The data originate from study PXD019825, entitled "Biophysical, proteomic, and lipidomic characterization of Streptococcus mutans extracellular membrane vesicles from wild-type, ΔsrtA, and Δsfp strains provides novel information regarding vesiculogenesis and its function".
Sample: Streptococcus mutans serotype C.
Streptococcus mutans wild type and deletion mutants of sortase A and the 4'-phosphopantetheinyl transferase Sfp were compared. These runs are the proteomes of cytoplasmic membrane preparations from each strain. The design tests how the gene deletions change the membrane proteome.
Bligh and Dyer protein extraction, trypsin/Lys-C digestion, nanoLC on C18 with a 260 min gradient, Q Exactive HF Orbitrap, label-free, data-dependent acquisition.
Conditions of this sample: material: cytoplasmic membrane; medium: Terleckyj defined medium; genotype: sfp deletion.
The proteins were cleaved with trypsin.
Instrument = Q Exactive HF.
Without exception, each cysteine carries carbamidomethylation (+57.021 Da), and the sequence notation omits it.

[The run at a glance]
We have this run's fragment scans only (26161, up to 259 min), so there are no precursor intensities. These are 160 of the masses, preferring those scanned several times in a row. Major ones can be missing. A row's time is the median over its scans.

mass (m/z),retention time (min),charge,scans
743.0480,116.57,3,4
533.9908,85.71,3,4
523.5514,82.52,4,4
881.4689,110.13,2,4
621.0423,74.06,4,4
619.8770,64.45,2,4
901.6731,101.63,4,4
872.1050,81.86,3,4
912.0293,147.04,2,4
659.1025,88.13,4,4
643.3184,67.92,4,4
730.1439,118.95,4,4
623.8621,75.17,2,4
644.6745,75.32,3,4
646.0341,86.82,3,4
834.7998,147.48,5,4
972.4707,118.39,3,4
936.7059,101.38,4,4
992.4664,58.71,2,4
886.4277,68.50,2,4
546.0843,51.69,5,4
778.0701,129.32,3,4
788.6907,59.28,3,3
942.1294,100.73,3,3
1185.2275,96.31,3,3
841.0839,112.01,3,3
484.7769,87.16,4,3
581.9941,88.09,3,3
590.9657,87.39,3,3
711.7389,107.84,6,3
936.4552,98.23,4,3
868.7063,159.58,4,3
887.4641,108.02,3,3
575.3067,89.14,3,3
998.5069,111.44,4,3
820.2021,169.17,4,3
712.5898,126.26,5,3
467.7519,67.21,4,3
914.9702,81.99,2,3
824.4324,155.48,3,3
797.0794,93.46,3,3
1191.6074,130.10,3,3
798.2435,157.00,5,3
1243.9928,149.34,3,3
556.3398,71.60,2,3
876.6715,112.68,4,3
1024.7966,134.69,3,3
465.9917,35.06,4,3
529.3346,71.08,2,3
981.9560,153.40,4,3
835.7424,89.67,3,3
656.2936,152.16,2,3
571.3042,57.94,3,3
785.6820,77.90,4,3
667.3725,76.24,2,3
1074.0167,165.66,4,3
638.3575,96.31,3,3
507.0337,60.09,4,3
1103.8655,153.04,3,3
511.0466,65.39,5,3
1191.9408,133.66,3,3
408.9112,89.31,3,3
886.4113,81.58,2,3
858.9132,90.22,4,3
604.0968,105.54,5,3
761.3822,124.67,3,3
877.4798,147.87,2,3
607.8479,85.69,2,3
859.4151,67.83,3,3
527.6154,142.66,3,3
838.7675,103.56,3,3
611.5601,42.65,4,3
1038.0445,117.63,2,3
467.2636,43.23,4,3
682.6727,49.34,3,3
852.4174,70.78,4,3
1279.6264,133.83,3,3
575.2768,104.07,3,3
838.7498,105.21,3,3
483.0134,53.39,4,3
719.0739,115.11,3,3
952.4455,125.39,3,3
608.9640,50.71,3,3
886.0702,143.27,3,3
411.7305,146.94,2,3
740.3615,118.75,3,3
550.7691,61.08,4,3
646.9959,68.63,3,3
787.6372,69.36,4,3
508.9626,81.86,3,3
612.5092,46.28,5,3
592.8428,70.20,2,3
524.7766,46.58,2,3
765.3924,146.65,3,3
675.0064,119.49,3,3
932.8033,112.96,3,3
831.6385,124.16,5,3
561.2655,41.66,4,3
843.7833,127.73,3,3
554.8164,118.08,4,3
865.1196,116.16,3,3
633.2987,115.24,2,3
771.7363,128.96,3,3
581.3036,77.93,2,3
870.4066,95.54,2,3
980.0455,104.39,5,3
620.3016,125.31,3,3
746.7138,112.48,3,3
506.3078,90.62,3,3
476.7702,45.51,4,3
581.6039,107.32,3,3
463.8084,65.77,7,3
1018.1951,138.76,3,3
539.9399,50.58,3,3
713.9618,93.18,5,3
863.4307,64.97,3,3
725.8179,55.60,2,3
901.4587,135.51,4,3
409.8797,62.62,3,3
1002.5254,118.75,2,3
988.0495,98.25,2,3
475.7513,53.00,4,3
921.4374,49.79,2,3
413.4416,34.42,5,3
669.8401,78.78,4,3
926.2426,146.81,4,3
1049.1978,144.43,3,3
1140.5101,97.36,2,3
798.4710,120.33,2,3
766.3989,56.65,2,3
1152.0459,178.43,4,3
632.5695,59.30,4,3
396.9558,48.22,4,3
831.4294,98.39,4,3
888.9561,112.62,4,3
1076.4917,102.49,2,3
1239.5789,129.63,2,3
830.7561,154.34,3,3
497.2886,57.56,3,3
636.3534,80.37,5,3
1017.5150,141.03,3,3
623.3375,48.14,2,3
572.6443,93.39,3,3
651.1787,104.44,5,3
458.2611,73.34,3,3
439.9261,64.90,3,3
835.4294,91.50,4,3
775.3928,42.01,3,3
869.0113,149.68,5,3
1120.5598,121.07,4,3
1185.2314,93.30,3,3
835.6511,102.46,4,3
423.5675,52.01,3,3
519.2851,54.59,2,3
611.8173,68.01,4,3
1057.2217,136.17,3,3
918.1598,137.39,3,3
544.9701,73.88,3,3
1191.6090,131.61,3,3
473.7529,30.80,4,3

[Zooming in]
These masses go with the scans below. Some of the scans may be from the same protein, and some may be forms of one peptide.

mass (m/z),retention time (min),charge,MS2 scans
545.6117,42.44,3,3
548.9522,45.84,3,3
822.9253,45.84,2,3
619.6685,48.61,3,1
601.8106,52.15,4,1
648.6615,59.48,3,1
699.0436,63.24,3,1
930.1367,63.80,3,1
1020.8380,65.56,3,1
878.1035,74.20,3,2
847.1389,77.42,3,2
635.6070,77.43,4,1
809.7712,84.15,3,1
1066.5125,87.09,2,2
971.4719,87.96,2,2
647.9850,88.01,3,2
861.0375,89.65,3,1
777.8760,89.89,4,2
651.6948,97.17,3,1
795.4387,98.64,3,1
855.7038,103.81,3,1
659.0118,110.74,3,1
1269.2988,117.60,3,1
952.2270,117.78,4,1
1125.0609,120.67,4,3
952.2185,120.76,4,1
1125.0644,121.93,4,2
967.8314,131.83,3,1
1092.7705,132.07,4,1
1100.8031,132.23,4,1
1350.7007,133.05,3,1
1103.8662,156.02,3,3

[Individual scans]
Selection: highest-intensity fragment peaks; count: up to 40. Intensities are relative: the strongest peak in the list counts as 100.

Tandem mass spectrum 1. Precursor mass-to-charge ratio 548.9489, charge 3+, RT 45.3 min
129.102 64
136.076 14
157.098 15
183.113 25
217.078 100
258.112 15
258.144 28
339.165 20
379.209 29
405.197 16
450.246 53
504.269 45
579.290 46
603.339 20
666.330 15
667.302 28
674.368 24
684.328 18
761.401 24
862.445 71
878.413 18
Candidate: QVQAQEVTSAVVEEK (prob. 90%)
Protein: Lysozyme (atlA, B0I2Y7)
Peak identities:
| m/z | ion |
|---|---|
| 129.10 | y_1-H2O |
| 258.14 | y_2-H2O |
| 339.17 | b_3-NH3 |
| 405.20 | y_3 |
| 504.27 | y_4 |
| 603.34 | y_5 |
| 667.30 | b_6-NH3 |
| 674.37 | y_6 |
| 684.33 | b_6 |
| 761.40 | y_7 |
| 862.45 | y_8 |

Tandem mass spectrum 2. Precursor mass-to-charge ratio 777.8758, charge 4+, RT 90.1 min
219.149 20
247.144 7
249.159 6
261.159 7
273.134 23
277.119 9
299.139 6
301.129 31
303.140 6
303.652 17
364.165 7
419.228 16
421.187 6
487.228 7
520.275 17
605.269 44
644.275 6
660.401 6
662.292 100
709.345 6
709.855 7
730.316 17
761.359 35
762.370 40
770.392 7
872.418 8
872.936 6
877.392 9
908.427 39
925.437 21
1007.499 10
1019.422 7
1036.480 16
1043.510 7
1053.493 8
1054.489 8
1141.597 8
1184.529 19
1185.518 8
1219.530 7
Candidate: HYSVENFNLDIHDKEFIVFVGPSGCGK (prob. 90%)
Protein: Sn-glycerol-3-phosphate ABC transporter ATP-binding protein UgpC (ugpC, A0AAX1K3J9)
Peak identities:
| m/z | ion |
|---|---|
| 219.15 | internal VF-CO |
| 247.14 | internal VF |
| 261.16 | internal FI |
| 273.13 | a_2 |
| 277.12 | internal EF |
| 301.13 | b_2 |
| 303.14 | y_6++ |
| 364.17 | y_3 |
| 421.19 | y_4 |
| 487.23 | b_4 |
| 605.27 | y_6 |
| 644.28 | y_7-H2O |
| 662.29 | y_7 |
| 730.32 | b_6 |
| 761.36 | y_8 |
| 877.39 | b_7 |
| 908.43 | y_9 |
| 1007.50 | y_10 |
| 1219.53 | b_10 |

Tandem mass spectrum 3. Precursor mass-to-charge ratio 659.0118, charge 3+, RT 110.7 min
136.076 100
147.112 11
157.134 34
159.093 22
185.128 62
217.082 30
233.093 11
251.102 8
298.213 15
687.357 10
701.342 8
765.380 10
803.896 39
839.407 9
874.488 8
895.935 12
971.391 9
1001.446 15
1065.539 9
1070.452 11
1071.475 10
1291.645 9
Candidate: LALAPSMPGQVIALELGEK with a calcium ion in place of two protons (+37.947 Da) (unlocalised) (prob. 40%)
Protein: HTH DNA-binding protein (SMU_329, Q8DVY0), if the peptide is right
Peak identities:
| m/z | ion |
|---|---|
| 147.11 | y_1 |
| 157.13 | a_2 |
| 185.13 | b_2 |
| 298.21 | b_3 |
| 803.90 | y_15++ |
| 839.41 | y_16++ |
| 1291.65 | y_12 |

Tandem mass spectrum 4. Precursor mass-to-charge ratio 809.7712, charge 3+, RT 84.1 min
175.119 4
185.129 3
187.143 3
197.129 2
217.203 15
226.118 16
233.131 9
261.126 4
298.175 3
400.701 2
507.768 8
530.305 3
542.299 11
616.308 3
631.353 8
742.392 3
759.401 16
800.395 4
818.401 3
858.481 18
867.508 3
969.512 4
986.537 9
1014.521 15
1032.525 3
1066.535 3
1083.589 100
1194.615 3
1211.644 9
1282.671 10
Candidate: M(ox)IGLNATTLTIAQPQVQTNIQR (prob. 99%)
Protein: Lysozyme (atlA, B0I2Y7)
Peak identities:
| m/z | ion |
|---|---|
| 175.12 | y_1 |
| 185.13 | internal IA |
| 197.13 | b_2-CH4SO |
| 226.12 | internal QP |
| 233.13 | a_2 |
| 261.13 | b_2 |
| 530.31 | y_4 |
| 542.30 | y_9++ |
| 616.31 | b_6 |
| 631.35 | y_5 |
| 742.39 | y_6-NH3 |
| 759.40 | y_6 |
| 800.40 | b_8-H2O |
| 818.40 | b_8 |
| 858.48 | y_7 |
| 969.51 | y_8-NH3 |
| 986.54 | y_8 |
| 1014.52 | b_10-H2O |
| 1032.53 | b_10 |
| 1083.59 | y_9 |
| 1194.62 | y_10-NH3 |
| 1211.64 | y_10 |
| 1282.67 | y_11 |

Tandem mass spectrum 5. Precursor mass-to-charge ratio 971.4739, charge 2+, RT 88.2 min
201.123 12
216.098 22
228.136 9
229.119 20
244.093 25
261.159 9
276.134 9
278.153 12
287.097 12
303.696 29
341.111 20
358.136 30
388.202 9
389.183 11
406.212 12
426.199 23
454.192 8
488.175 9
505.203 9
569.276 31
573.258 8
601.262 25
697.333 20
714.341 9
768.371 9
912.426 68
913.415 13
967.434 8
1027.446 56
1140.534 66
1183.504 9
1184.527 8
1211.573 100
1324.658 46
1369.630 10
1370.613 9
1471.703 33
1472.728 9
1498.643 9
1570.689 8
Candidate: LNDGAFLALDGSAQYQMK (prob. 99%)
Protein: HTH DNA-binding protein (SMU_329, Q8DVY0)
Peak identities:
| m/z | ion |
|---|---|
| 201.12 | internal LD-CO |
| 216.10 | internal GSA |
| 228.14 | b_2 |
| 229.12 | internal LD |
| 244.09 | internal DGA |
| 261.16 | internal FL |
| 276.13 | internal GAF |
| 278.15 | y_2 |
| 287.10 | internal NDG |
| 358.14 | internal NDGA |
| 388.20 | y_3-H2O |
| 389.18 | y_3-NH3 |
| 406.21 | y_3 |
| 454.19 | b_5-NH3 |
| 569.28 | y_4 |
| 601.26 | b_6-NH3 |
| 697.33 | y_5 |
| 714.34 | b_7-NH3 |
| 768.37 | y_6 |
| 912.43 | y_8 |
| 1027.45 | y_9 |
| 1140.53 | y_10 |
| 1211.57 | y_11 |
| 1324.66 | y_12 |

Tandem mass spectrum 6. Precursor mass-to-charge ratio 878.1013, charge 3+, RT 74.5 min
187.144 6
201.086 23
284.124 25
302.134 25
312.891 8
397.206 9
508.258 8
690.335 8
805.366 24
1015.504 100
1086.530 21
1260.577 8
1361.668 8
Candidate: AETISTADQLQLTSSAPLDQQTDAK (prob. 90%)
Protein: Lysozyme (atlA, B0I2Y7)
Peak identities:
| m/z | ion |
|---|---|
| 201.09 | b_2 |
| 284.12 | b_3-H2O |
| 302.13 | b_3 |
| 397.21 | b_4-H2O |
| 508.26 | y_9++ |
| 690.34 | y_6 |
| 805.37 | y_7 |
| 1015.50 | y_9 |
| 1086.53 | y_10 |
| 1361.67 | y_13 |

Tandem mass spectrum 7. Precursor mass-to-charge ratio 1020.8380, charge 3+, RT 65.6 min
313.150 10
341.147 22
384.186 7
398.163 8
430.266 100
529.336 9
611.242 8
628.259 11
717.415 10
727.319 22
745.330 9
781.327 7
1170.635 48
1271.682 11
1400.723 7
Candidate: ANETETVPSQASTASSVQTPDQISTVPSVK via the M+1 peak (prob. 50%); alternatively ANETETVPSQASTASSVQ(deam)TPDQISTVPSVK (prob. 5%)
Protein: Lysozyme (atlA, B0I2Y7), if the peptide is right
Peak identities under the best match:
| m/z | ion |
|---|---|
| 313.15 | internal PSQ |
| 341.15 | internal PDQ |
| 384.19 | internal PSQA |
| 398.16 | b_4-H2O |
| 430.27 | y_4 |
| 529.34 | y_5 |
| 628.26 | b_6-H2O |
| 717.42 | y_7 |
| 727.32 | b_7-H2O |
| 745.33 | b_7 |
| 1170.64 | y_11 |
| 1271.68 | y_12 |

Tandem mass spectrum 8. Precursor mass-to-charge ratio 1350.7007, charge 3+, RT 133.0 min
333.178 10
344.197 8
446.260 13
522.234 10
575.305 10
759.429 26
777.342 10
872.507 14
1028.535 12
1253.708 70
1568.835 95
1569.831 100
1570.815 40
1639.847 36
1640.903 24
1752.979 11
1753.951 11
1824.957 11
Candidate: SVTSGESFFITQAVSNASDGKLALAPSMPGQVIALELGEK (prob. 60%)
Protein: HTH DNA-binding protein (SMU_329, Q8DVY0), if the peptide is right
Peak identities:
| m/z | ion |
|---|---|
| 333.18 | y_3 |
| 446.26 | y_4 |
| 575.31 | y_5 |
| 759.43 | y_7 |
| 777.34 | b_8-H2O |
| 872.51 | y_8 |
| 1253.71 | y_12 |
| 1568.84 | y_15 |
| 1569.83 | y_15 13C |
| 1639.85 | y_16 |
| 1752.98 | y_17 |

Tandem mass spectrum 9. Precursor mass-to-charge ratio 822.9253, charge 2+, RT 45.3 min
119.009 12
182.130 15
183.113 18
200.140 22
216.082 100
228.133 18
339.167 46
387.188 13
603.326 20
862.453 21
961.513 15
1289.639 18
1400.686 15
Candidate: QVQAQEVTSAVVEEK (prob. 90%)
Protein: Lysozyme (atlA, B0I2Y7)
Peak identities:
| m/z | ion |
|---|---|
| 200.14 | a_2 |
| 228.13 | b_2 |
| 339.17 | b_3-NH3 |
| 387.19 | y_3-H2O |
| 603.33 | y_5 |
| 862.45 | y_8 |
| 961.51 | y_9 |
| 1289.64 | y_12 |
| 1400.69 | y_13-NH3 |

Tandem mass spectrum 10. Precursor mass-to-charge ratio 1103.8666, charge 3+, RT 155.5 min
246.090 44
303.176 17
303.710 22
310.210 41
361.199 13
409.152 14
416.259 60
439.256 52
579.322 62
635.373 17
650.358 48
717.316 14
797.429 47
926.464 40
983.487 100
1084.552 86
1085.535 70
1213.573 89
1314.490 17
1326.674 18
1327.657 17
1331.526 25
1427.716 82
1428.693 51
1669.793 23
Candidate: MNYSIDSNMQFPLVEITLETGEFAYIQR (prob. 99%)
Protein: HTH DNA-binding protein (SMU_329, Q8DVY0)
Peak identities:
| m/z | ion |
|---|---|
| 246.09 | b_2 |
| 303.18 | y_2 |
| 310.21 | internal PLV |
| 409.15 | b_3 |
| 416.26 | y_3 |
| 439.26 | internal PLVE |
| 579.32 | y_4 |
| 650.36 | y_5 |
| 797.43 | y_6 |
| 926.46 | y_7 |
| 983.49 | y_8 |
| 1084.55 | y_9 |
| 1213.57 | y_10 |
| 1314.49 | b_11-NH3 |
| 1326.67 | y_11 |
| 1331.53 | b_11 |
| 1427.72 | y_12 |

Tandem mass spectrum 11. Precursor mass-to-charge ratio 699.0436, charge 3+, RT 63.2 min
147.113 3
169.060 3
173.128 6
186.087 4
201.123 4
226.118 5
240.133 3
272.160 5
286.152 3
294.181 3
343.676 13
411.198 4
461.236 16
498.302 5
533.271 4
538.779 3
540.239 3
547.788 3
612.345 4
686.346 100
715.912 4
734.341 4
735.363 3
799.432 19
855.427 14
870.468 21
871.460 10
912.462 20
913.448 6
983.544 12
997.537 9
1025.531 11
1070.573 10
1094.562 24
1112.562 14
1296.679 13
Candidate: ERLVNQDGLSLALPQGQEK (prob. 99%)
Protein: Sn-glycerol-3-phosphate ABC transporter ATP-binding protein UgpC (ugpC, A0AAX1K3J9)
Peak identities:
| m/z | ion |
|---|---|
| 147.11 | y_1 |
| 173.13 | internal LS-CO |
| 186.09 | internal QG |
| 201.12 | internal LS |
| 226.12 | internal PQ |
| 272.16 | internal SLA |
| 286.15 | b_2 |
| 343.68 | y_6++ |
| 411.20 | internal PQGQ |
| 461.24 | y_4 |
| 498.30 | b_4 |
| 540.24 | internal PQGQE |
| 547.79 | b_10-H2O++ |
| 612.35 | b_5 |
| 686.35 | y_6 |
| 799.43 | y_7 |
| 855.43 | b_7 |
| 870.47 | y_8 |
| 912.46 | b_8 |
| 983.54 | y_9 |
| 997.54 | a_9 |
| 1025.53 | b_9 |
| 1070.57 | y_10 |
| 1094.56 | b_10-H2O |
| 1112.56 | b_10 |
| 1296.68 | b_12 |

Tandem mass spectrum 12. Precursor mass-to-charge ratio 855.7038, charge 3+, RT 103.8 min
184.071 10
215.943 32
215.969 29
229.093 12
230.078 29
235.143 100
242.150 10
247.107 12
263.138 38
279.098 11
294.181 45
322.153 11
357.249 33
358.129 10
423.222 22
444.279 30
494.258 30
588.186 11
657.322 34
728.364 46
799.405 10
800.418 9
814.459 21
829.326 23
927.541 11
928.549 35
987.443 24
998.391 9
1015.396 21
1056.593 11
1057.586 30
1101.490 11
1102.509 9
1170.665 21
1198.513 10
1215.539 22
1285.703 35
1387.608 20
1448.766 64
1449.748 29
Candidate: NDQDDLQWYTANNMGAAYAEFK (prob. 99%)
Protein: Lysozyme (atlA, B0I2Y7)
Peak identities:
| m/z | ion |
|---|---|
| 230.08 | b_2 |
| 294.18 | y_2 |
| 358.13 | b_3 |
| 423.22 | y_3 |
| 494.26 | y_4 |
| 588.19 | b_5 |
| 657.32 | y_5 |
| 728.36 | y_6 |
| 799.41 | y_7 |
| 829.33 | b_7 |
| 987.44 | y_9 |
| 998.39 | b_8-NH3 |
| 1015.40 | b_8 |
| 1101.49 | y_10 |
| 1198.51 | y_11-NH3 |
| 1215.54 | y_11 |
| 1387.61 | y_13 |
Likely co-fragmented peptide: YVYDLEIQELSPLK (2+, m/z 855.45): b_2 263.14, y_3 357.25, y_4 444.28, y_7 814.46, y_8 927.54, y_9 1056.59

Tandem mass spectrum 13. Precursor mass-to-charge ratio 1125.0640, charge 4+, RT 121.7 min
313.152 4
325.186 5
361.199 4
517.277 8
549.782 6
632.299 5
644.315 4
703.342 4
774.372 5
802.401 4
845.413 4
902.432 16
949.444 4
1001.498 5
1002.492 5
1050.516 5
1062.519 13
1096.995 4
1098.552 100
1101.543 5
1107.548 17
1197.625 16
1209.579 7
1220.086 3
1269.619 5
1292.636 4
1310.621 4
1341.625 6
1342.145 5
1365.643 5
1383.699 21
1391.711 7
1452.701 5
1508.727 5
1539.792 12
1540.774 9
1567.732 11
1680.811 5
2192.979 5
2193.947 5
Candidate: YTNDRGELIFTAADIKGYANPQVSGYLGVWVPVGAAADQDVR (prob. 90%)
Peak identities:
| m/z | ion |
|---|---|
| 325.19 | internal PQV |
| 517.28 | y_4 |
| 549.78 | y_11++ |
| 632.30 | y_5 |
| 703.34 | y_6 |
| 774.37 | y_7 |
| 845.41 | y_8 |
| 902.43 | y_9 |
| 949.44 | b_8 |
| 1001.50 | y_10 |
| 1050.52 | b_19++ |
| 1062.52 | b_9 |
| 1098.55 | y_11 |
| 1107.55 | b_20++ |
| 1197.63 | y_12 |
| 1209.58 | b_10 |
| 1220.09 | b_22++ |
| 1269.62 | b_23++ |
| 1292.64 | b_11-H2O |
| 1310.62 | b_11 |
| 1383.70 | y_13 |
| 1452.70 | b_13 |
| 1539.79 | y_15 |
| 1567.73 | b_14 |
| 1680.81 | b_15 |

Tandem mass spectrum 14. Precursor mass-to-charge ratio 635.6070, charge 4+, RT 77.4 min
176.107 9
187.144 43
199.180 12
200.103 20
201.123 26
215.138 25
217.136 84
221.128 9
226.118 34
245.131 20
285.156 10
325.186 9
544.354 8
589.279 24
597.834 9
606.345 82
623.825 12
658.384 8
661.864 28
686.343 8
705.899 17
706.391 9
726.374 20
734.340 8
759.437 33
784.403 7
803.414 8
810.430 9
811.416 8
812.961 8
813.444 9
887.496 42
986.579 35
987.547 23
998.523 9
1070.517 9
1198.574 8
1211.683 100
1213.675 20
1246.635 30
Candidate: MIGLNATTLTIAQPQVQTNIQRK (prob. 90%)
Protein: Lysozyme (atlA, B0I2Y7)
Peak identities:
| m/z | ion |
|---|---|
| 187.14 | internal TL-CO |
| 200.10 | internal AQ |
| 215.14 | internal TL |
| 217.14 | a_2 |
| 226.12 | internal QP |
| 245.13 | b_2 |
| 285.16 | internal GLN |
| 325.19 | internal PQV |
| 544.35 | y_4 |
| 597.83 | y_10-NH3++ |
| 606.35 | y_10++ |
| 661.86 | y_11-NH3++ |
| 705.90 | y_12++ |
| 759.44 | y_6 |
| 784.40 | b_8-H2O |
| 812.96 | y_14++ |
| 887.50 | y_7 |
| 986.58 | y_8 |
| 998.52 | b_10-H2O |
| 1211.68 | y_10 |

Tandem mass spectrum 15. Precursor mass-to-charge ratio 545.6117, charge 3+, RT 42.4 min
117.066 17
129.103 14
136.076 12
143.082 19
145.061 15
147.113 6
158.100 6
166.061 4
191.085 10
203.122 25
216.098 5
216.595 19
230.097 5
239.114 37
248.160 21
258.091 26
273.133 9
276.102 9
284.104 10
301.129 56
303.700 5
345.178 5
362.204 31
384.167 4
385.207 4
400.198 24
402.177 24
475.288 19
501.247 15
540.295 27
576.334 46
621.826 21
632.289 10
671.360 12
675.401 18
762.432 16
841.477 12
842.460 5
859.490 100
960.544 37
Candidate: GSMVYHTPSVTLNTK (prob. 99%)
Protein: HTH DNA-binding protein (SMU_329, Q8DVY0)
Peak identities:
| m/z | ion |
|---|---|
| 117.07 | a_2 |
| 129.10 | y_1-H2O |
| 136.08 | imm(Y) |
| 145.06 | b_2 |
| 147.11 | y_1 |
| 216.10 | internal NT |
| 239.11 | internal HT |
| 248.16 | y_2 |
| 258.09 | b_3-H2O |
| 273.13 | internal YH-CO |
| 276.10 | b_3 |
| 301.13 | internal YH |
| 345.18 | y_3-NH3 |
| 362.20 | y_3 |
| 384.17 | internal YHT-H2O |
| 385.21 | internal TPSV |
| 400.20 | internal VYH |
| 402.18 | internal YHT |
| 475.29 | y_4 |
| 501.25 | internal VYHT |
| 540.30 | y_10-H2O++ |
| 576.33 | y_5 |
| 621.83 | y_11-H2O++ |
| 671.36 | y_12-H2O++ |
| 675.40 | y_6 |
| 762.43 | y_7 |
| 841.48 | y_8-H2O |
| 842.46 | y_8-NH3 |
| 859.49 | y_8 |
| 960.54 | y_9 |

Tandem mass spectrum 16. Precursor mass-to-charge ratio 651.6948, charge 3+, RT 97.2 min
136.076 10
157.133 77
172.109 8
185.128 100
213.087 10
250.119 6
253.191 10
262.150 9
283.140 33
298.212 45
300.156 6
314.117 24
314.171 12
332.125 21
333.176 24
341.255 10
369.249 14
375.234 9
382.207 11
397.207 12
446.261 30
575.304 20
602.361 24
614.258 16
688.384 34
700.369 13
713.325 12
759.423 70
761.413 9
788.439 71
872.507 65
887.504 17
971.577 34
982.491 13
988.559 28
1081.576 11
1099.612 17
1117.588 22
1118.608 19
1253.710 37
Candidate: LALAPSM(ox)PGQVIALELGEK (prob. 99%)
Protein: HTH DNA-binding protein (SMU_329, Q8DVY0)
Peak identities:
| m/z | ion |
|---|---|
| 157.13 | a_2 |
| 185.13 | b_2 |
| 283.14 | internal PGQ |
| 298.21 | b_3 |
| 300.16 | internal ELG |
| 314.12 | internal PSM(ox)-H2O |
| 332.13 | internal PSM(ox) |
| 333.18 | y_3 |
| 341.26 | a_4 |
| 369.25 | b_4 |
| 382.21 | internal PGQV |
| 446.26 | y_4 |
| 575.30 | y_5 |
| 614.26 | internal PSM(ox)PGQ |
| 688.38 | y_6 |
| 700.37 | b_7 |
| 759.42 | y_7 |
| 872.51 | y_8 |
| 971.58 | y_9 |
| 1081.58 | b_11 |
| 1253.71 | y_12 |
Likely co-fragmented peptide: ALETVWNIISR (2+, m/z 651.36): y_2 262.15, b_3 314.17, y_3 375.23, y_5 602.36, y_6 788.44, y_7 887.50, y_8 988.56

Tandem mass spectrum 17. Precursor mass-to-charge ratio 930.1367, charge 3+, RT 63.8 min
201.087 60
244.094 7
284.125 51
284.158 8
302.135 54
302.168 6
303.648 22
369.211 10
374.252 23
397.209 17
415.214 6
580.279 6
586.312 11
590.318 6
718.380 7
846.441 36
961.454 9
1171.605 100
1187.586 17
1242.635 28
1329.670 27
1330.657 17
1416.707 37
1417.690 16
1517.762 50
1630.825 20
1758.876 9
Against scan 6, the neutral mass is about 156.11 Da heavier. Shared peaks include scan 6's b_2 and b_3. Moved by the same mass, divided by the ion's charge: that scan's y_6 to 846.44 (y_7 here), y_7 to 961.45 (y_8 here), y_9 to 1171.61 (y_10 here), y_9++ to 586.31 (y_10++ here), y_10 to 1242.64 (y_11 here).
Candidate: AETISTADQLQLTSSAPLDQQTDAKR (prob. 99%)
Protein: Lysozyme (atlA, B0I2Y7)
Peak identities:
| m/z | ion |
|---|---|
| 201.09 | b_2 |
| 244.09 | internal DQ |
| 284.13 | b_3-H2O |
| 284.16 | internal TIS-H2O |
| 302.14 | b_3 |
| 302.17 | internal TIS |
| 369.21 | internal SAPL |
| 374.25 | y_3 |
| 397.21 | b_4-H2O |
| 415.21 | b_4 |
| 586.31 | y_10++ |
| 590.32 | y_5 |
| 718.38 | y_6 |
| 846.44 | y_7 |
| 961.45 | y_8 |
| 1171.61 | y_10 |
| 1187.59 | y_22++ |
| 1242.64 | y_11 |
| 1329.67 | y_12 |
| 1416.71 | y_13 |
| 1517.76 | y_14 |
| 1630.83 | y_15 |
| 1758.88 | y_16 |

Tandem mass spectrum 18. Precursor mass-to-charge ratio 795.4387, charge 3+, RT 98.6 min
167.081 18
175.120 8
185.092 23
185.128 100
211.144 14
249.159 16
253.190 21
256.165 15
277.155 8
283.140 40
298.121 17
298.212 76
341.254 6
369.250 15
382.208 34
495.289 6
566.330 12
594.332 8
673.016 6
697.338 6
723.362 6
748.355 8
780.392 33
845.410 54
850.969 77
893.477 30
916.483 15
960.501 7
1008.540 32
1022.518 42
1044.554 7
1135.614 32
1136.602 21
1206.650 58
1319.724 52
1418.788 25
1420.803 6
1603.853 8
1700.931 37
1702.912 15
Compared with scan 16, the neutral mass is about 431.23 Da heavier. The peaks in common include scan 16's b_2, b_3 and b_4.
Candidate: LALAPSMPGQVIALELGEKQYR (prob. 99%)
Protein: HTH DNA-binding protein (SMU_329, Q8DVY0)
Peak identities:
| m/z | ion |
|---|---|
| 167.08 | internal PS-H2O |
| 175.12 | y_1 |
| 185.09 | internal PS |
| 185.13 | b_2 |
| 256.17 | internal ALA |
| 283.14 | internal PGQ |
| 298.21 | b_3 |
| 341.25 | a_4 |
| 369.25 | b_4 |
| 382.21 | internal PGQV |
| 495.29 | internal PGQVI |
| 566.33 | internal PGQVIA |
| 594.33 | y_4 |
| 780.39 | y_6 |
| 850.97 | y_15++ |
| 893.48 | y_7 |
| 916.48 | y_16++ |
| 1008.54 | y_18++ |
| 1022.52 | y_8 |
| 1135.61 | y_9 |
| 1206.65 | y_10 |
| 1319.72 | y_11 |
| 1418.79 | y_12 |
| 1603.85 | y_14 |
| 1700.93 | y_15 |

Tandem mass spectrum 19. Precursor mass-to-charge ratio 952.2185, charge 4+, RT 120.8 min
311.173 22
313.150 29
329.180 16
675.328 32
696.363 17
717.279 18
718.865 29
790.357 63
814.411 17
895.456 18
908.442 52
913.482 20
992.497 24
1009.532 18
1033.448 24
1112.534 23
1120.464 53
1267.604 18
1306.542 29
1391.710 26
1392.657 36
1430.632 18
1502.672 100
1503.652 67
Candidate: KSATNFEITVSNVPNTISGIMVPVWSDQN(deam)GQDDIK (prob. 30%); alternatively KSATNFELTVSNVPNTISGIMVPVWSDQN(deam)GQDDIK (prob. 30%)
Protein: Lysozyme (atlA, B0I2Y7), if the peptide is right
Peak identities under the best match:
| m/z | ion |
|---|---|
| 311.17 | internal NVP |
| 313.15 | internal PNT |
| 329.18 | internal NTI |
| 675.33 | y_6 |
| 696.36 | b_13++ |
| 790.36 | y_7 |
| 992.50 | b_9 |
| 1033.45 | y_9 |
| 1120.46 | y_10 |
| 1306.54 | y_11 |
| 1391.71 | b_13 |
| 1502.67 | y_13 |

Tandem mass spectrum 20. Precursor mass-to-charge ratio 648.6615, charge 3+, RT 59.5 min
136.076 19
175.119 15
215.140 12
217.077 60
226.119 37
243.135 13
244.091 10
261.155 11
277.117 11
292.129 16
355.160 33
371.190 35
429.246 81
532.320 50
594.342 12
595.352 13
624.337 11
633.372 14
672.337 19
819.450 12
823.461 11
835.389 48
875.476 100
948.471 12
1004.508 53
Candidate: IEQIGTPQELYNEPANK (prob. 90%)
Protein: Sn-glycerol-3-phosphate ABC transporter ATP-binding protein UgpC (ugpC, A0AAX1K3J9)
Peak identities:
| m/z | ion |
|---|---|
| 136.08 | imm(Y) |
| 215.14 | a_2 |
| 243.14 | b_2 |
| 261.16 | y_2 |
| 355.16 | internal PQE |
| 371.19 | b_3 |
| 429.25 | y_4 |
| 624.34 | b_6-H2O |
| 672.34 | y_6 |
| 835.39 | y_7 |
| 948.47 | y_8 |
Likely co-fragmented peptide: SGFEGGQTPLFR (2+, m/z 648.32): y_1 175.12, b_3 292.13, y_4 532.32, y_5 633.37, y_8 875.48, y_9 1004.51

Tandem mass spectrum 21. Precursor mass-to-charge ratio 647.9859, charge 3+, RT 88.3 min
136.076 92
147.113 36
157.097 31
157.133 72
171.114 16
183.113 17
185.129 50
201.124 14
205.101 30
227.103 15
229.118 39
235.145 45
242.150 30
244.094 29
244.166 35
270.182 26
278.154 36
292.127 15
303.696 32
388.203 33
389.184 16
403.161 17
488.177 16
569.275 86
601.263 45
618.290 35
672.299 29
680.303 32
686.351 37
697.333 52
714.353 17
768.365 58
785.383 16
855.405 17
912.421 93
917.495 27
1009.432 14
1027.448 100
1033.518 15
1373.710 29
The same neutral mass as scan 5, in a different charge state and at about the same time. The peaks in common include scan 5's y_2, y_4, y_5, y_6, y_8 and y_9.
Candidate: LNDGAFLALDGSAQYQMK (prob. 98%)
Protein: HTH DNA-binding protein (SMU_329, Q8DVY0)
Peak identities:
| m/z | ion |
|---|---|
| 136.08 | imm(Y) |
| 147.11 | y_1 |
| 157.13 | internal LA-CO |
| 185.13 | internal LA |
| 201.12 | internal LD-CO |
| 229.12 | internal LD |
| 244.09 | internal DGA |
| 278.15 | y_2 |
| 292.13 | internal QY |
| 388.20 | y_3-H2O |
| 389.18 | y_3-NH3 |
| 569.28 | y_4 |
| 601.26 | b_6-NH3 |
| 618.29 | b_6 |
| 680.30 | y_5-NH3 |
| 697.33 | y_5 |
| 714.35 | b_7-NH3 |
| 768.37 | y_6 |
| 785.38 | b_8-NH3 |
| 855.41 | y_7 |
| 912.42 | y_8 |
| 1009.43 | y_9-H2O |
| 1027.45 | y_9 |

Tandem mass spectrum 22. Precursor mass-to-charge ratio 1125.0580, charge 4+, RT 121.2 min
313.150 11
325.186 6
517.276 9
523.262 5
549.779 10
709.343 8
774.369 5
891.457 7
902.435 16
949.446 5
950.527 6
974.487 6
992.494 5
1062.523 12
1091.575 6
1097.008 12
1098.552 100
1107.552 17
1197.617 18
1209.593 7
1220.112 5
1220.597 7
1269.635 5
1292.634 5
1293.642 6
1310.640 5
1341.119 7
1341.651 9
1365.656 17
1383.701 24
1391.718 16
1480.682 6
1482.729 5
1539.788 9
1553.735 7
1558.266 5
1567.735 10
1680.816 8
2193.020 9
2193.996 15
Candidate: KSATNFEITVSNVPNTISGIMVPVWSDQN(deam)GQDDIKWYNAR via the M+1 peak (prob. 90%)
Protein: Lysozyme (atlA, B0I2Y7)
Peak identities:
| m/z | ion |
|---|---|
| 313.15 | internal PNT |
| 523.26 | y_4 |
| 709.34 | y_5 |
| 891.46 | b_8 |
| 950.53 | y_7 |
| 974.49 | b_9-H2O |
| 992.49 | b_9 |
| 1091.58 | b_10 |
| 1097.01 | y_18++ |
| 1292.63 | b_12 |
| 1293.64 | b_12 13C |
| 1365.66 | y_11 |
| 1391.72 | b_13 |
| 1480.68 | y_12 |
| 2193.02 | y_18 |
Likely co-fragmented peptide: YTNDRGELIFTAADIKGYANPQVSGYLGVWVPVGAAADQDVR (4+, m/z 1125.07): y_4 517.28, y_9 902.44, b_9 1062.52, y_11 1098.55, y_12 1197.62, b_10 1209.59, b_11 1310.64, y_13 1383.70, y_15 1539.79, b_14 1567.74, b_15 1680.82

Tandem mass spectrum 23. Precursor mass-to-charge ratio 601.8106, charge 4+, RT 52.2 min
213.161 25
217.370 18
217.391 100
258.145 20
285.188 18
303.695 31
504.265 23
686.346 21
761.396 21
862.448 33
Relative to scan 1, the neutral mass is about 759.39 Da heavier. Recurring here: scan 1's y_4, y_7 and y_8.
Candidate: SSLTQDKQVQAQEVTSAVVEEK (prob. 60%)
Protein: Lysozyme (atlA, B0I2Y7), if the peptide is right
Peak identities:
| m/z | ion |
|---|---|
| 258.15 | y_2-H2O |
| 504.27 | y_4 |
| 761.40 | y_7 |
| 862.45 | y_8 |

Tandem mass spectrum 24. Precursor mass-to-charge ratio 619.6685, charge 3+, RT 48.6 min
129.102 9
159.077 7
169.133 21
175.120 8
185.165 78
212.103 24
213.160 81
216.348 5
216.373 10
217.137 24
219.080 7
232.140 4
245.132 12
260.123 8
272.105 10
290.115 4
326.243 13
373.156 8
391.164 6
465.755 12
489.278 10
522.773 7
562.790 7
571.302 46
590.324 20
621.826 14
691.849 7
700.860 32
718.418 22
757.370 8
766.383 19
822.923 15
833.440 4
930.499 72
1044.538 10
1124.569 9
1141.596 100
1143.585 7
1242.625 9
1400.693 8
Candidate: IVIMSATPNPDKTGSIGR (prob. 99%)
Protein: Sn-glycerol-3-phosphate ABC transporter ATP-binding protein UgpC (ugpC, A0AAX1K3J9)
Peak identities:
| m/z | ion |
|---|---|
| 159.08 | internal SA |
| 175.12 | y_1 |
| 185.17 | a_2 |
| 212.10 | internal PN |
| 213.16 | b_2 |
| 217.14 | internal IM-CO |
| 219.08 | internal MS |
| 232.14 | y_2 |
| 245.13 | internal IM |
| 260.12 | internal SAT |
| 272.11 | internal MSA-H2O |
| 290.12 | internal MSA |
| 326.24 | b_3 |
| 391.16 | internal MSAT |
| 465.76 | y_9++ |
| 489.28 | y_5 |
| 522.77 | y_10++ |
| 562.79 | y_11-NH3++ |
| 571.30 | y_11++ |
| 590.32 | y_6 |
| 621.83 | y_12++ |
| 691.85 | y_14-H2O++ |
| 700.86 | y_14++ |
| 718.42 | y_7 |
| 757.37 | y_15-H2O++ |
| 766.38 | y_15++ |
| 822.92 | y_16++ |
| 833.44 | y_8 |
| 930.50 | y_9 |
| 1044.54 | y_10 |
| 1124.57 | y_11-NH3 |
| 1141.60 | y_11 |
| 1400.69 | y_14 |

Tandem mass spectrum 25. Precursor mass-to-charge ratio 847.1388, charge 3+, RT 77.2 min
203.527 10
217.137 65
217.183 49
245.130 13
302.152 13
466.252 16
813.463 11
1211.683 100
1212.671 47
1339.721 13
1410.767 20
Candidate: MIGLNATTLTIAQPQVQTNIQRK (prob. 60%)
Protein: Lysozyme (atlA, B0I2Y7), if the peptide is right
Peak identities:
| m/z | ion |
|---|---|
| 217.14 | a_2 |
| 245.13 | b_2 |
| 302.15 | b_3 |
| 1211.68 | y_10 |
| 1339.72 | y_11 |
| 1410.77 | y_12 |

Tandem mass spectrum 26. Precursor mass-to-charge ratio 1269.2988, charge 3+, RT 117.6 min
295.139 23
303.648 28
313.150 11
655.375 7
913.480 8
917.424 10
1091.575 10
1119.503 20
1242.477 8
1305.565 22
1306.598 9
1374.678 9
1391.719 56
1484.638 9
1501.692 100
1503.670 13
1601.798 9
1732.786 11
Candidate: KSATNFEITVSNVPNTISGIMVPVWSDQNGQDDIK via the M+1 peak (prob. 30%); alternatively KSATNFELTVSNVPNTISGIMVPVWSDQNGQDDIK via the M+1 peak (prob. 30%)
Protein: Lysozyme (atlA, B0I2Y7), if the peptide is right
Peak identities under the best match:
| m/z | ion |
|---|---|
| 295.14 | internal PNT-H2O |
| 313.15 | internal PNT |
| 917.42 | y_8 |
| 1091.58 | b_10 |
| 1119.50 | y_10 |
| 1305.57 | y_11 |
| 1374.68 | b_13-NH3 |
| 1391.72 | b_13 |
| 1501.69 | y_13 |

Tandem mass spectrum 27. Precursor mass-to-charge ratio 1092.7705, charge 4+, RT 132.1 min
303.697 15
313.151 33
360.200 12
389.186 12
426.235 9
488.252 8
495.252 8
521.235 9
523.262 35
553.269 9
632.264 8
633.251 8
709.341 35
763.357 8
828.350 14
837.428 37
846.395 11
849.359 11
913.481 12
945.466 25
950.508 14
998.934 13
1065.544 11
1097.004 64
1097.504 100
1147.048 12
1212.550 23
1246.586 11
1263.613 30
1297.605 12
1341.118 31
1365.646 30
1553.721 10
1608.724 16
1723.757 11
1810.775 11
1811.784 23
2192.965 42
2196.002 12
Candidate: SATNFEITVSNVPNTISGIMVPVWSDQN(deam)GQDDIKWYNAR (prob. 75%); alternatively SATNFEITVSNVPNTISGIMVPVWSDQ(deam)NGQDDIKWYNAR (prob. 5%); alternatively SATNFELTVSNVPNTISGIMVPVWSDQ(deam)NGQDDIKWYNAR (prob. 5%)
Protein: Lysozyme (atlA, B0I2Y7)
Peak identities under the best match:
| m/z | ion |
|---|---|
| 313.15 | internal PNT |
| 360.20 | y_3 |
| 426.24 | internal PNTI |
| 521.24 | b_5 |
| 523.26 | y_4 |
| 632.26 | b_6-H2O |
| 633.25 | b_6-NH3 |
| 709.34 | y_5 |
| 763.36 | b_7 |
| 837.43 | y_6 |
| 846.40 | b_8-H2O |
| 945.47 | b_9-H2O |
| 950.51 | y_7 |
| 998.93 | y_16++ |
| 1065.54 | y_8 |
| 1097.00 | y_18++ |
| 1097.50 | y_18++ 13C |
| 1246.59 | b_12-NH3 |
| 1263.61 | b_12 |
| 1365.65 | y_11 |
| 1608.72 | y_13 |
| 1723.76 | y_14 |
| 1810.78 | y_15 |
| 1811.78 | y_15 13C |
| 2192.97 | y_18 |

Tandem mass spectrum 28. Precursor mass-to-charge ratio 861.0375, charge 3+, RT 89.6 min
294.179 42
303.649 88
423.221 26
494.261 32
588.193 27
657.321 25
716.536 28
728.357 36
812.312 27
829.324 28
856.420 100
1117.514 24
Against scan 12, the neutral mass is about 16.00 Da heavier. Recurring here: that scan's b_5, b_7, y_2, y_3, y_4, y_5 and y_6. Moved by the same mass: that scan's y_10 to 1117.51.
Candidate: NDQDDLQWYTANNM(ox)GAAYAEFK (prob. 90%)
Protein: Lysozyme (atlA, B0I2Y7)
Peak identities:
| m/z | ion |
|---|---|
| 294.18 | y_2 |
| 423.22 | y_3 |
| 494.26 | y_4 |
| 588.19 | b_5 |
| 657.32 | y_5 |
| 728.36 | y_6 |
| 812.31 | b_7-NH3 |
| 829.32 | b_7 |
| 856.42 | y_8 |
| 1117.51 | y_10 |

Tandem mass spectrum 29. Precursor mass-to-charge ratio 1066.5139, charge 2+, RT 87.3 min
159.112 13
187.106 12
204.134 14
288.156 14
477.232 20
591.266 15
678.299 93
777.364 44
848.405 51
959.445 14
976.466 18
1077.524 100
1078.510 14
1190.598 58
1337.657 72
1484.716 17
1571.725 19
Candidate: SVTSGESFFITQAVSNASDGK (prob. 99%)
Protein: HTH DNA-binding protein (SMU_329, Q8DVY0)
Peak identities:
| m/z | ion |
|---|---|
| 159.11 | a_2 |
| 187.11 | b_2 |
| 204.13 | y_2 |
| 288.16 | b_3 |
| 477.23 | y_5 |
| 591.27 | y_6 |
| 678.30 | y_7 |
| 777.36 | y_8 |
| 848.41 | y_9 |
| 959.45 | y_10-NH3 |
| 976.47 | y_10 |
| 1077.52 | y_11 |
| 1190.60 | y_12 |
| 1337.66 | y_13 |
| 1484.72 | y_14 |

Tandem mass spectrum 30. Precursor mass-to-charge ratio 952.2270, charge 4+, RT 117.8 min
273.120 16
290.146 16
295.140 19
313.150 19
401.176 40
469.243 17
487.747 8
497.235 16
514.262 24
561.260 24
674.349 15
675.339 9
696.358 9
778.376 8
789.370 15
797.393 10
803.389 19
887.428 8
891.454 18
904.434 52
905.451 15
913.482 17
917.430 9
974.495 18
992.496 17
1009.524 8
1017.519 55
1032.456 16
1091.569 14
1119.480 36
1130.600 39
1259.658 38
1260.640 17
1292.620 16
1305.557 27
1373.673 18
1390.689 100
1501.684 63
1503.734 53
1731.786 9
Candidate: KSATNFEITVSNVPNTISGIMVPVWSDQNGQDDIK via the M+1 peak (prob. 45%); alternatively KSATNFELTVSNVPNTISGIMVPVWSDQNGQDDIK via the M+1 peak (prob. 45%)
Protein: Lysozyme (atlA, B0I2Y7)
Peak identities under the best match:
| m/z | ion |
|---|---|
| 295.14 | internal PNT-H2O |
| 313.15 | internal PNT |
| 487.75 | b_9-H2O++ |
| 675.34 | y_6 |
| 696.36 | b_13++ |
| 778.38 | b_7 |
| 789.37 | y_7 |
| 891.45 | b_8 |
| 917.43 | y_8 |
| 974.50 | b_9-H2O |
| 992.50 | b_9 |
| 1032.46 | y_9 |
| 1091.57 | b_10 |
| 1119.48 | y_10 |
| 1305.56 | y_11 |
| 1501.68 | y_13 |
| 1731.79 | y_15 |

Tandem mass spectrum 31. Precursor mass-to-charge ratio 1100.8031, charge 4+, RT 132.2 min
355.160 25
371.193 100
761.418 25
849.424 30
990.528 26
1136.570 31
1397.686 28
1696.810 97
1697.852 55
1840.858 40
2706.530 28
Candidate: IEQIGTPQELYNEPANKFVAGFIGSPAMNFFEVTVEKER (prob. 60%)
Protein: Sn-glycerol-3-phosphate ABC transporter ATP-binding protein UgpC (ugpC, A0AAX1K3J9), if the peptide is right
Peak identities:
| m/z | ion |
|---|---|
| 371.19 | b_3 |
| 849.42 | b_8-H2O |
| 1136.57 | y_9 |
| 1397.69 | y_11 |
| 1696.81 | y_14 |
| 1840.86 | y_16 |

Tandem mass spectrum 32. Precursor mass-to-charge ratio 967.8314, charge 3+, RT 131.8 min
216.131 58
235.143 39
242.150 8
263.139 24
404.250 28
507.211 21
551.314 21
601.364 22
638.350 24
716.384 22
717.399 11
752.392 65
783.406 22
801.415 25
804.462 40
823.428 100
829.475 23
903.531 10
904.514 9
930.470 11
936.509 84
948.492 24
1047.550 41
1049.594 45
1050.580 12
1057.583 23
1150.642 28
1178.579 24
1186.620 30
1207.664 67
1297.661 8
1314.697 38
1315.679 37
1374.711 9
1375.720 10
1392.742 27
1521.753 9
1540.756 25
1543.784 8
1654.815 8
Candidate: ALFGGQGGLFVMTTEGQGTLLANSFGSIK (prob. 90%)
Protein: HTH DNA-binding protein (SMU_329, Q8DVY0)
Peak identities:
| m/z | ion |
|---|---|
| 404.25 | y_4 |
| 551.31 | y_5 |
| 638.35 | y_6 |
| 752.39 | y_7 |
| 783.41 | b_9-H2O |
| 801.42 | b_9 |
| 823.43 | y_8 |
| 930.47 | b_10-H2O |
| 936.51 | y_9 |
| 948.49 | b_10 |
| 1047.55 | b_11 |
| 1049.59 | y_10 |
| 1150.64 | y_11 |
| 1207.66 | y_12 |
| 1375.72 | y_14-NH3 |
| 1392.74 | y_14 |

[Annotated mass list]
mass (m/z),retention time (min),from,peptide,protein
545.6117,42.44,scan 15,GSMVYHTPSVTLNTK,HTH DNA-binding protein (Q8DVY0)
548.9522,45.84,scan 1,QVQAQEVTSAVVEEK,atlA
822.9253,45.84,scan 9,QVQAQEVTSAVVEEK,atlA
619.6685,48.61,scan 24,IVIMSATPNPDKTGSIGR,ugpC
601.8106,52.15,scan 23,SSLTQDKQVQAQEVTSAVVEEK (uncertain),"atlA, if the peptide is right"
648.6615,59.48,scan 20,IEQIGTPQELYNEPANK,ugpC
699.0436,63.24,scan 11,ERLVNQDGLSLALPQGQEK,ugpC
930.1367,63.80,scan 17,AETISTADQLQLTSSAPLDQQTDAKR,atlA
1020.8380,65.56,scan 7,ANETETVPSQASTASSVQTPDQISTVPSVK via the M+1 peak (uncertain),"atlA, if the peptide is right"
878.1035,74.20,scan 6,AETISTADQLQLTSSAPLDQQTDAK,atlA
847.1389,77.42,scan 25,MIGLNATTLTIAQPQVQTNIQRK (uncertain),"atlA, if the peptide is right"
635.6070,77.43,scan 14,MIGLNATTLTIAQPQVQTNIQRK,atlA
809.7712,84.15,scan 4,M(ox)IGLNATTLTIAQPQVQTNIQR,atlA
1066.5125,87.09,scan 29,SVTSGESFFITQAVSNASDGK,HTH DNA-binding protein (Q8DVY0)
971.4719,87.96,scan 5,LNDGAFLALDGSAQYQMK,HTH DNA-binding protein (Q8DVY0)
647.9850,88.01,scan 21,LNDGAFLALDGSAQYQMK,HTH DNA-binding protein (Q8DVY0)
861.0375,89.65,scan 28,NDQDDLQWYTANNM(ox)GAAYAEFK,atlA
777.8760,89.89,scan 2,HYSVENFNLDIHDKEFIVFVGPSGCGK,ugpC
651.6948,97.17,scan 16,LALAPSM(ox)PGQVIALELGEK,HTH DNA-binding protein (Q8DVY0)
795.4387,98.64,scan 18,LALAPSMPGQVIALELGEKQYR,HTH DNA-binding protein (Q8DVY0)
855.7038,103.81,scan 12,NDQDDLQWYTANNMGAAYAEFK,atlA
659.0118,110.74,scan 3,"LALAPSMPGQVIALELGEK plus a calcium ion in place of two protons (+37.947 Da), site not determined (only a guess)","HTH DNA-binding protein (Q8DVY0), if the peptide is right"
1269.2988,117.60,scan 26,KSATNFEITVSNVPNTISGIMVPVWSDQNGQDDIK via the M+1 peak (only a guess),"atlA, if the peptide is right"
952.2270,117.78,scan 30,KSATNFEITVSNVPNTISGIMVPVWSDQNGQDDIK via the M+1 peak (I or L uncertain),atlA
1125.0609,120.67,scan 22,KSATNFEITVSNVPNTISGIMVPVWSDQN(deam)GQDDIKWYNAR via the M+1 peak,atlA
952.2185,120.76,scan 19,KSATNFEITVSNVPNTISGIMVPVWSDQN(deam)GQDDIK (only a guess),"atlA, if the peptide is right"
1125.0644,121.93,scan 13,YTNDRGELIFTAADIKGYANPQVSGYLGVWVPVGAAADQDVR,-
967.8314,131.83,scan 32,ALFGGQGGLFVMTTEGQGTLLANSFGSIK,HTH DNA-binding protein (Q8DVY0)
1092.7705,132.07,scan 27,SATNFEITVSNVPNTISGIMVPVWSDQN(deam)GQDDIKWYNAR (site uncertain),atlA
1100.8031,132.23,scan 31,IEQIGTPQELYNEPANKFVAGFIGSPAMNFFEVTVEKER (uncertain),"ugpC, if the peptide is right"
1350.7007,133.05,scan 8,SVTSGESFFITQAVSNASDGKLALAPSMPGQVIALELGEK (uncertain),"HTH DNA-binding protein (Q8DVY0), if the peptide is right"
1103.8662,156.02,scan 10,MNYSIDSNMQFPLVEITLETGEFAYIQR,HTH DNA-binding protein (Q8DVY0)

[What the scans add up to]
- Scans 1, 4, 6, 9, 12, 14, 17, 22, 27, 28 and 30: 9 peptides of Lysozyme (atlA, B0I2Y7). These scans cover residues 131-156, 178-192, 217-238 and 258-319 of its 979 residues. Scans 7, 19, 23, 25 and 26 may belong here too.
- Scans 2, 11, 20 and 24: 4 peptides of Sn-glycerol-3-phosphate ABC transporter ATP-binding protein UgpC (ugpC, A0AAX1K3J9). These scans cover residues 18-44, 206-240 and 261-279 of its 377 residues. Scan 31 may belong here too.
- Scans 5, 10, 15, 16, 18, 21, 29 and 32: 7 peptides of HTH DNA-binding protein (SMU_329, Q8DVY0). These scans cover residues 6-48, 66-126 and 133-161 of its 237 residues. Scans 3 and 8 may belong here too.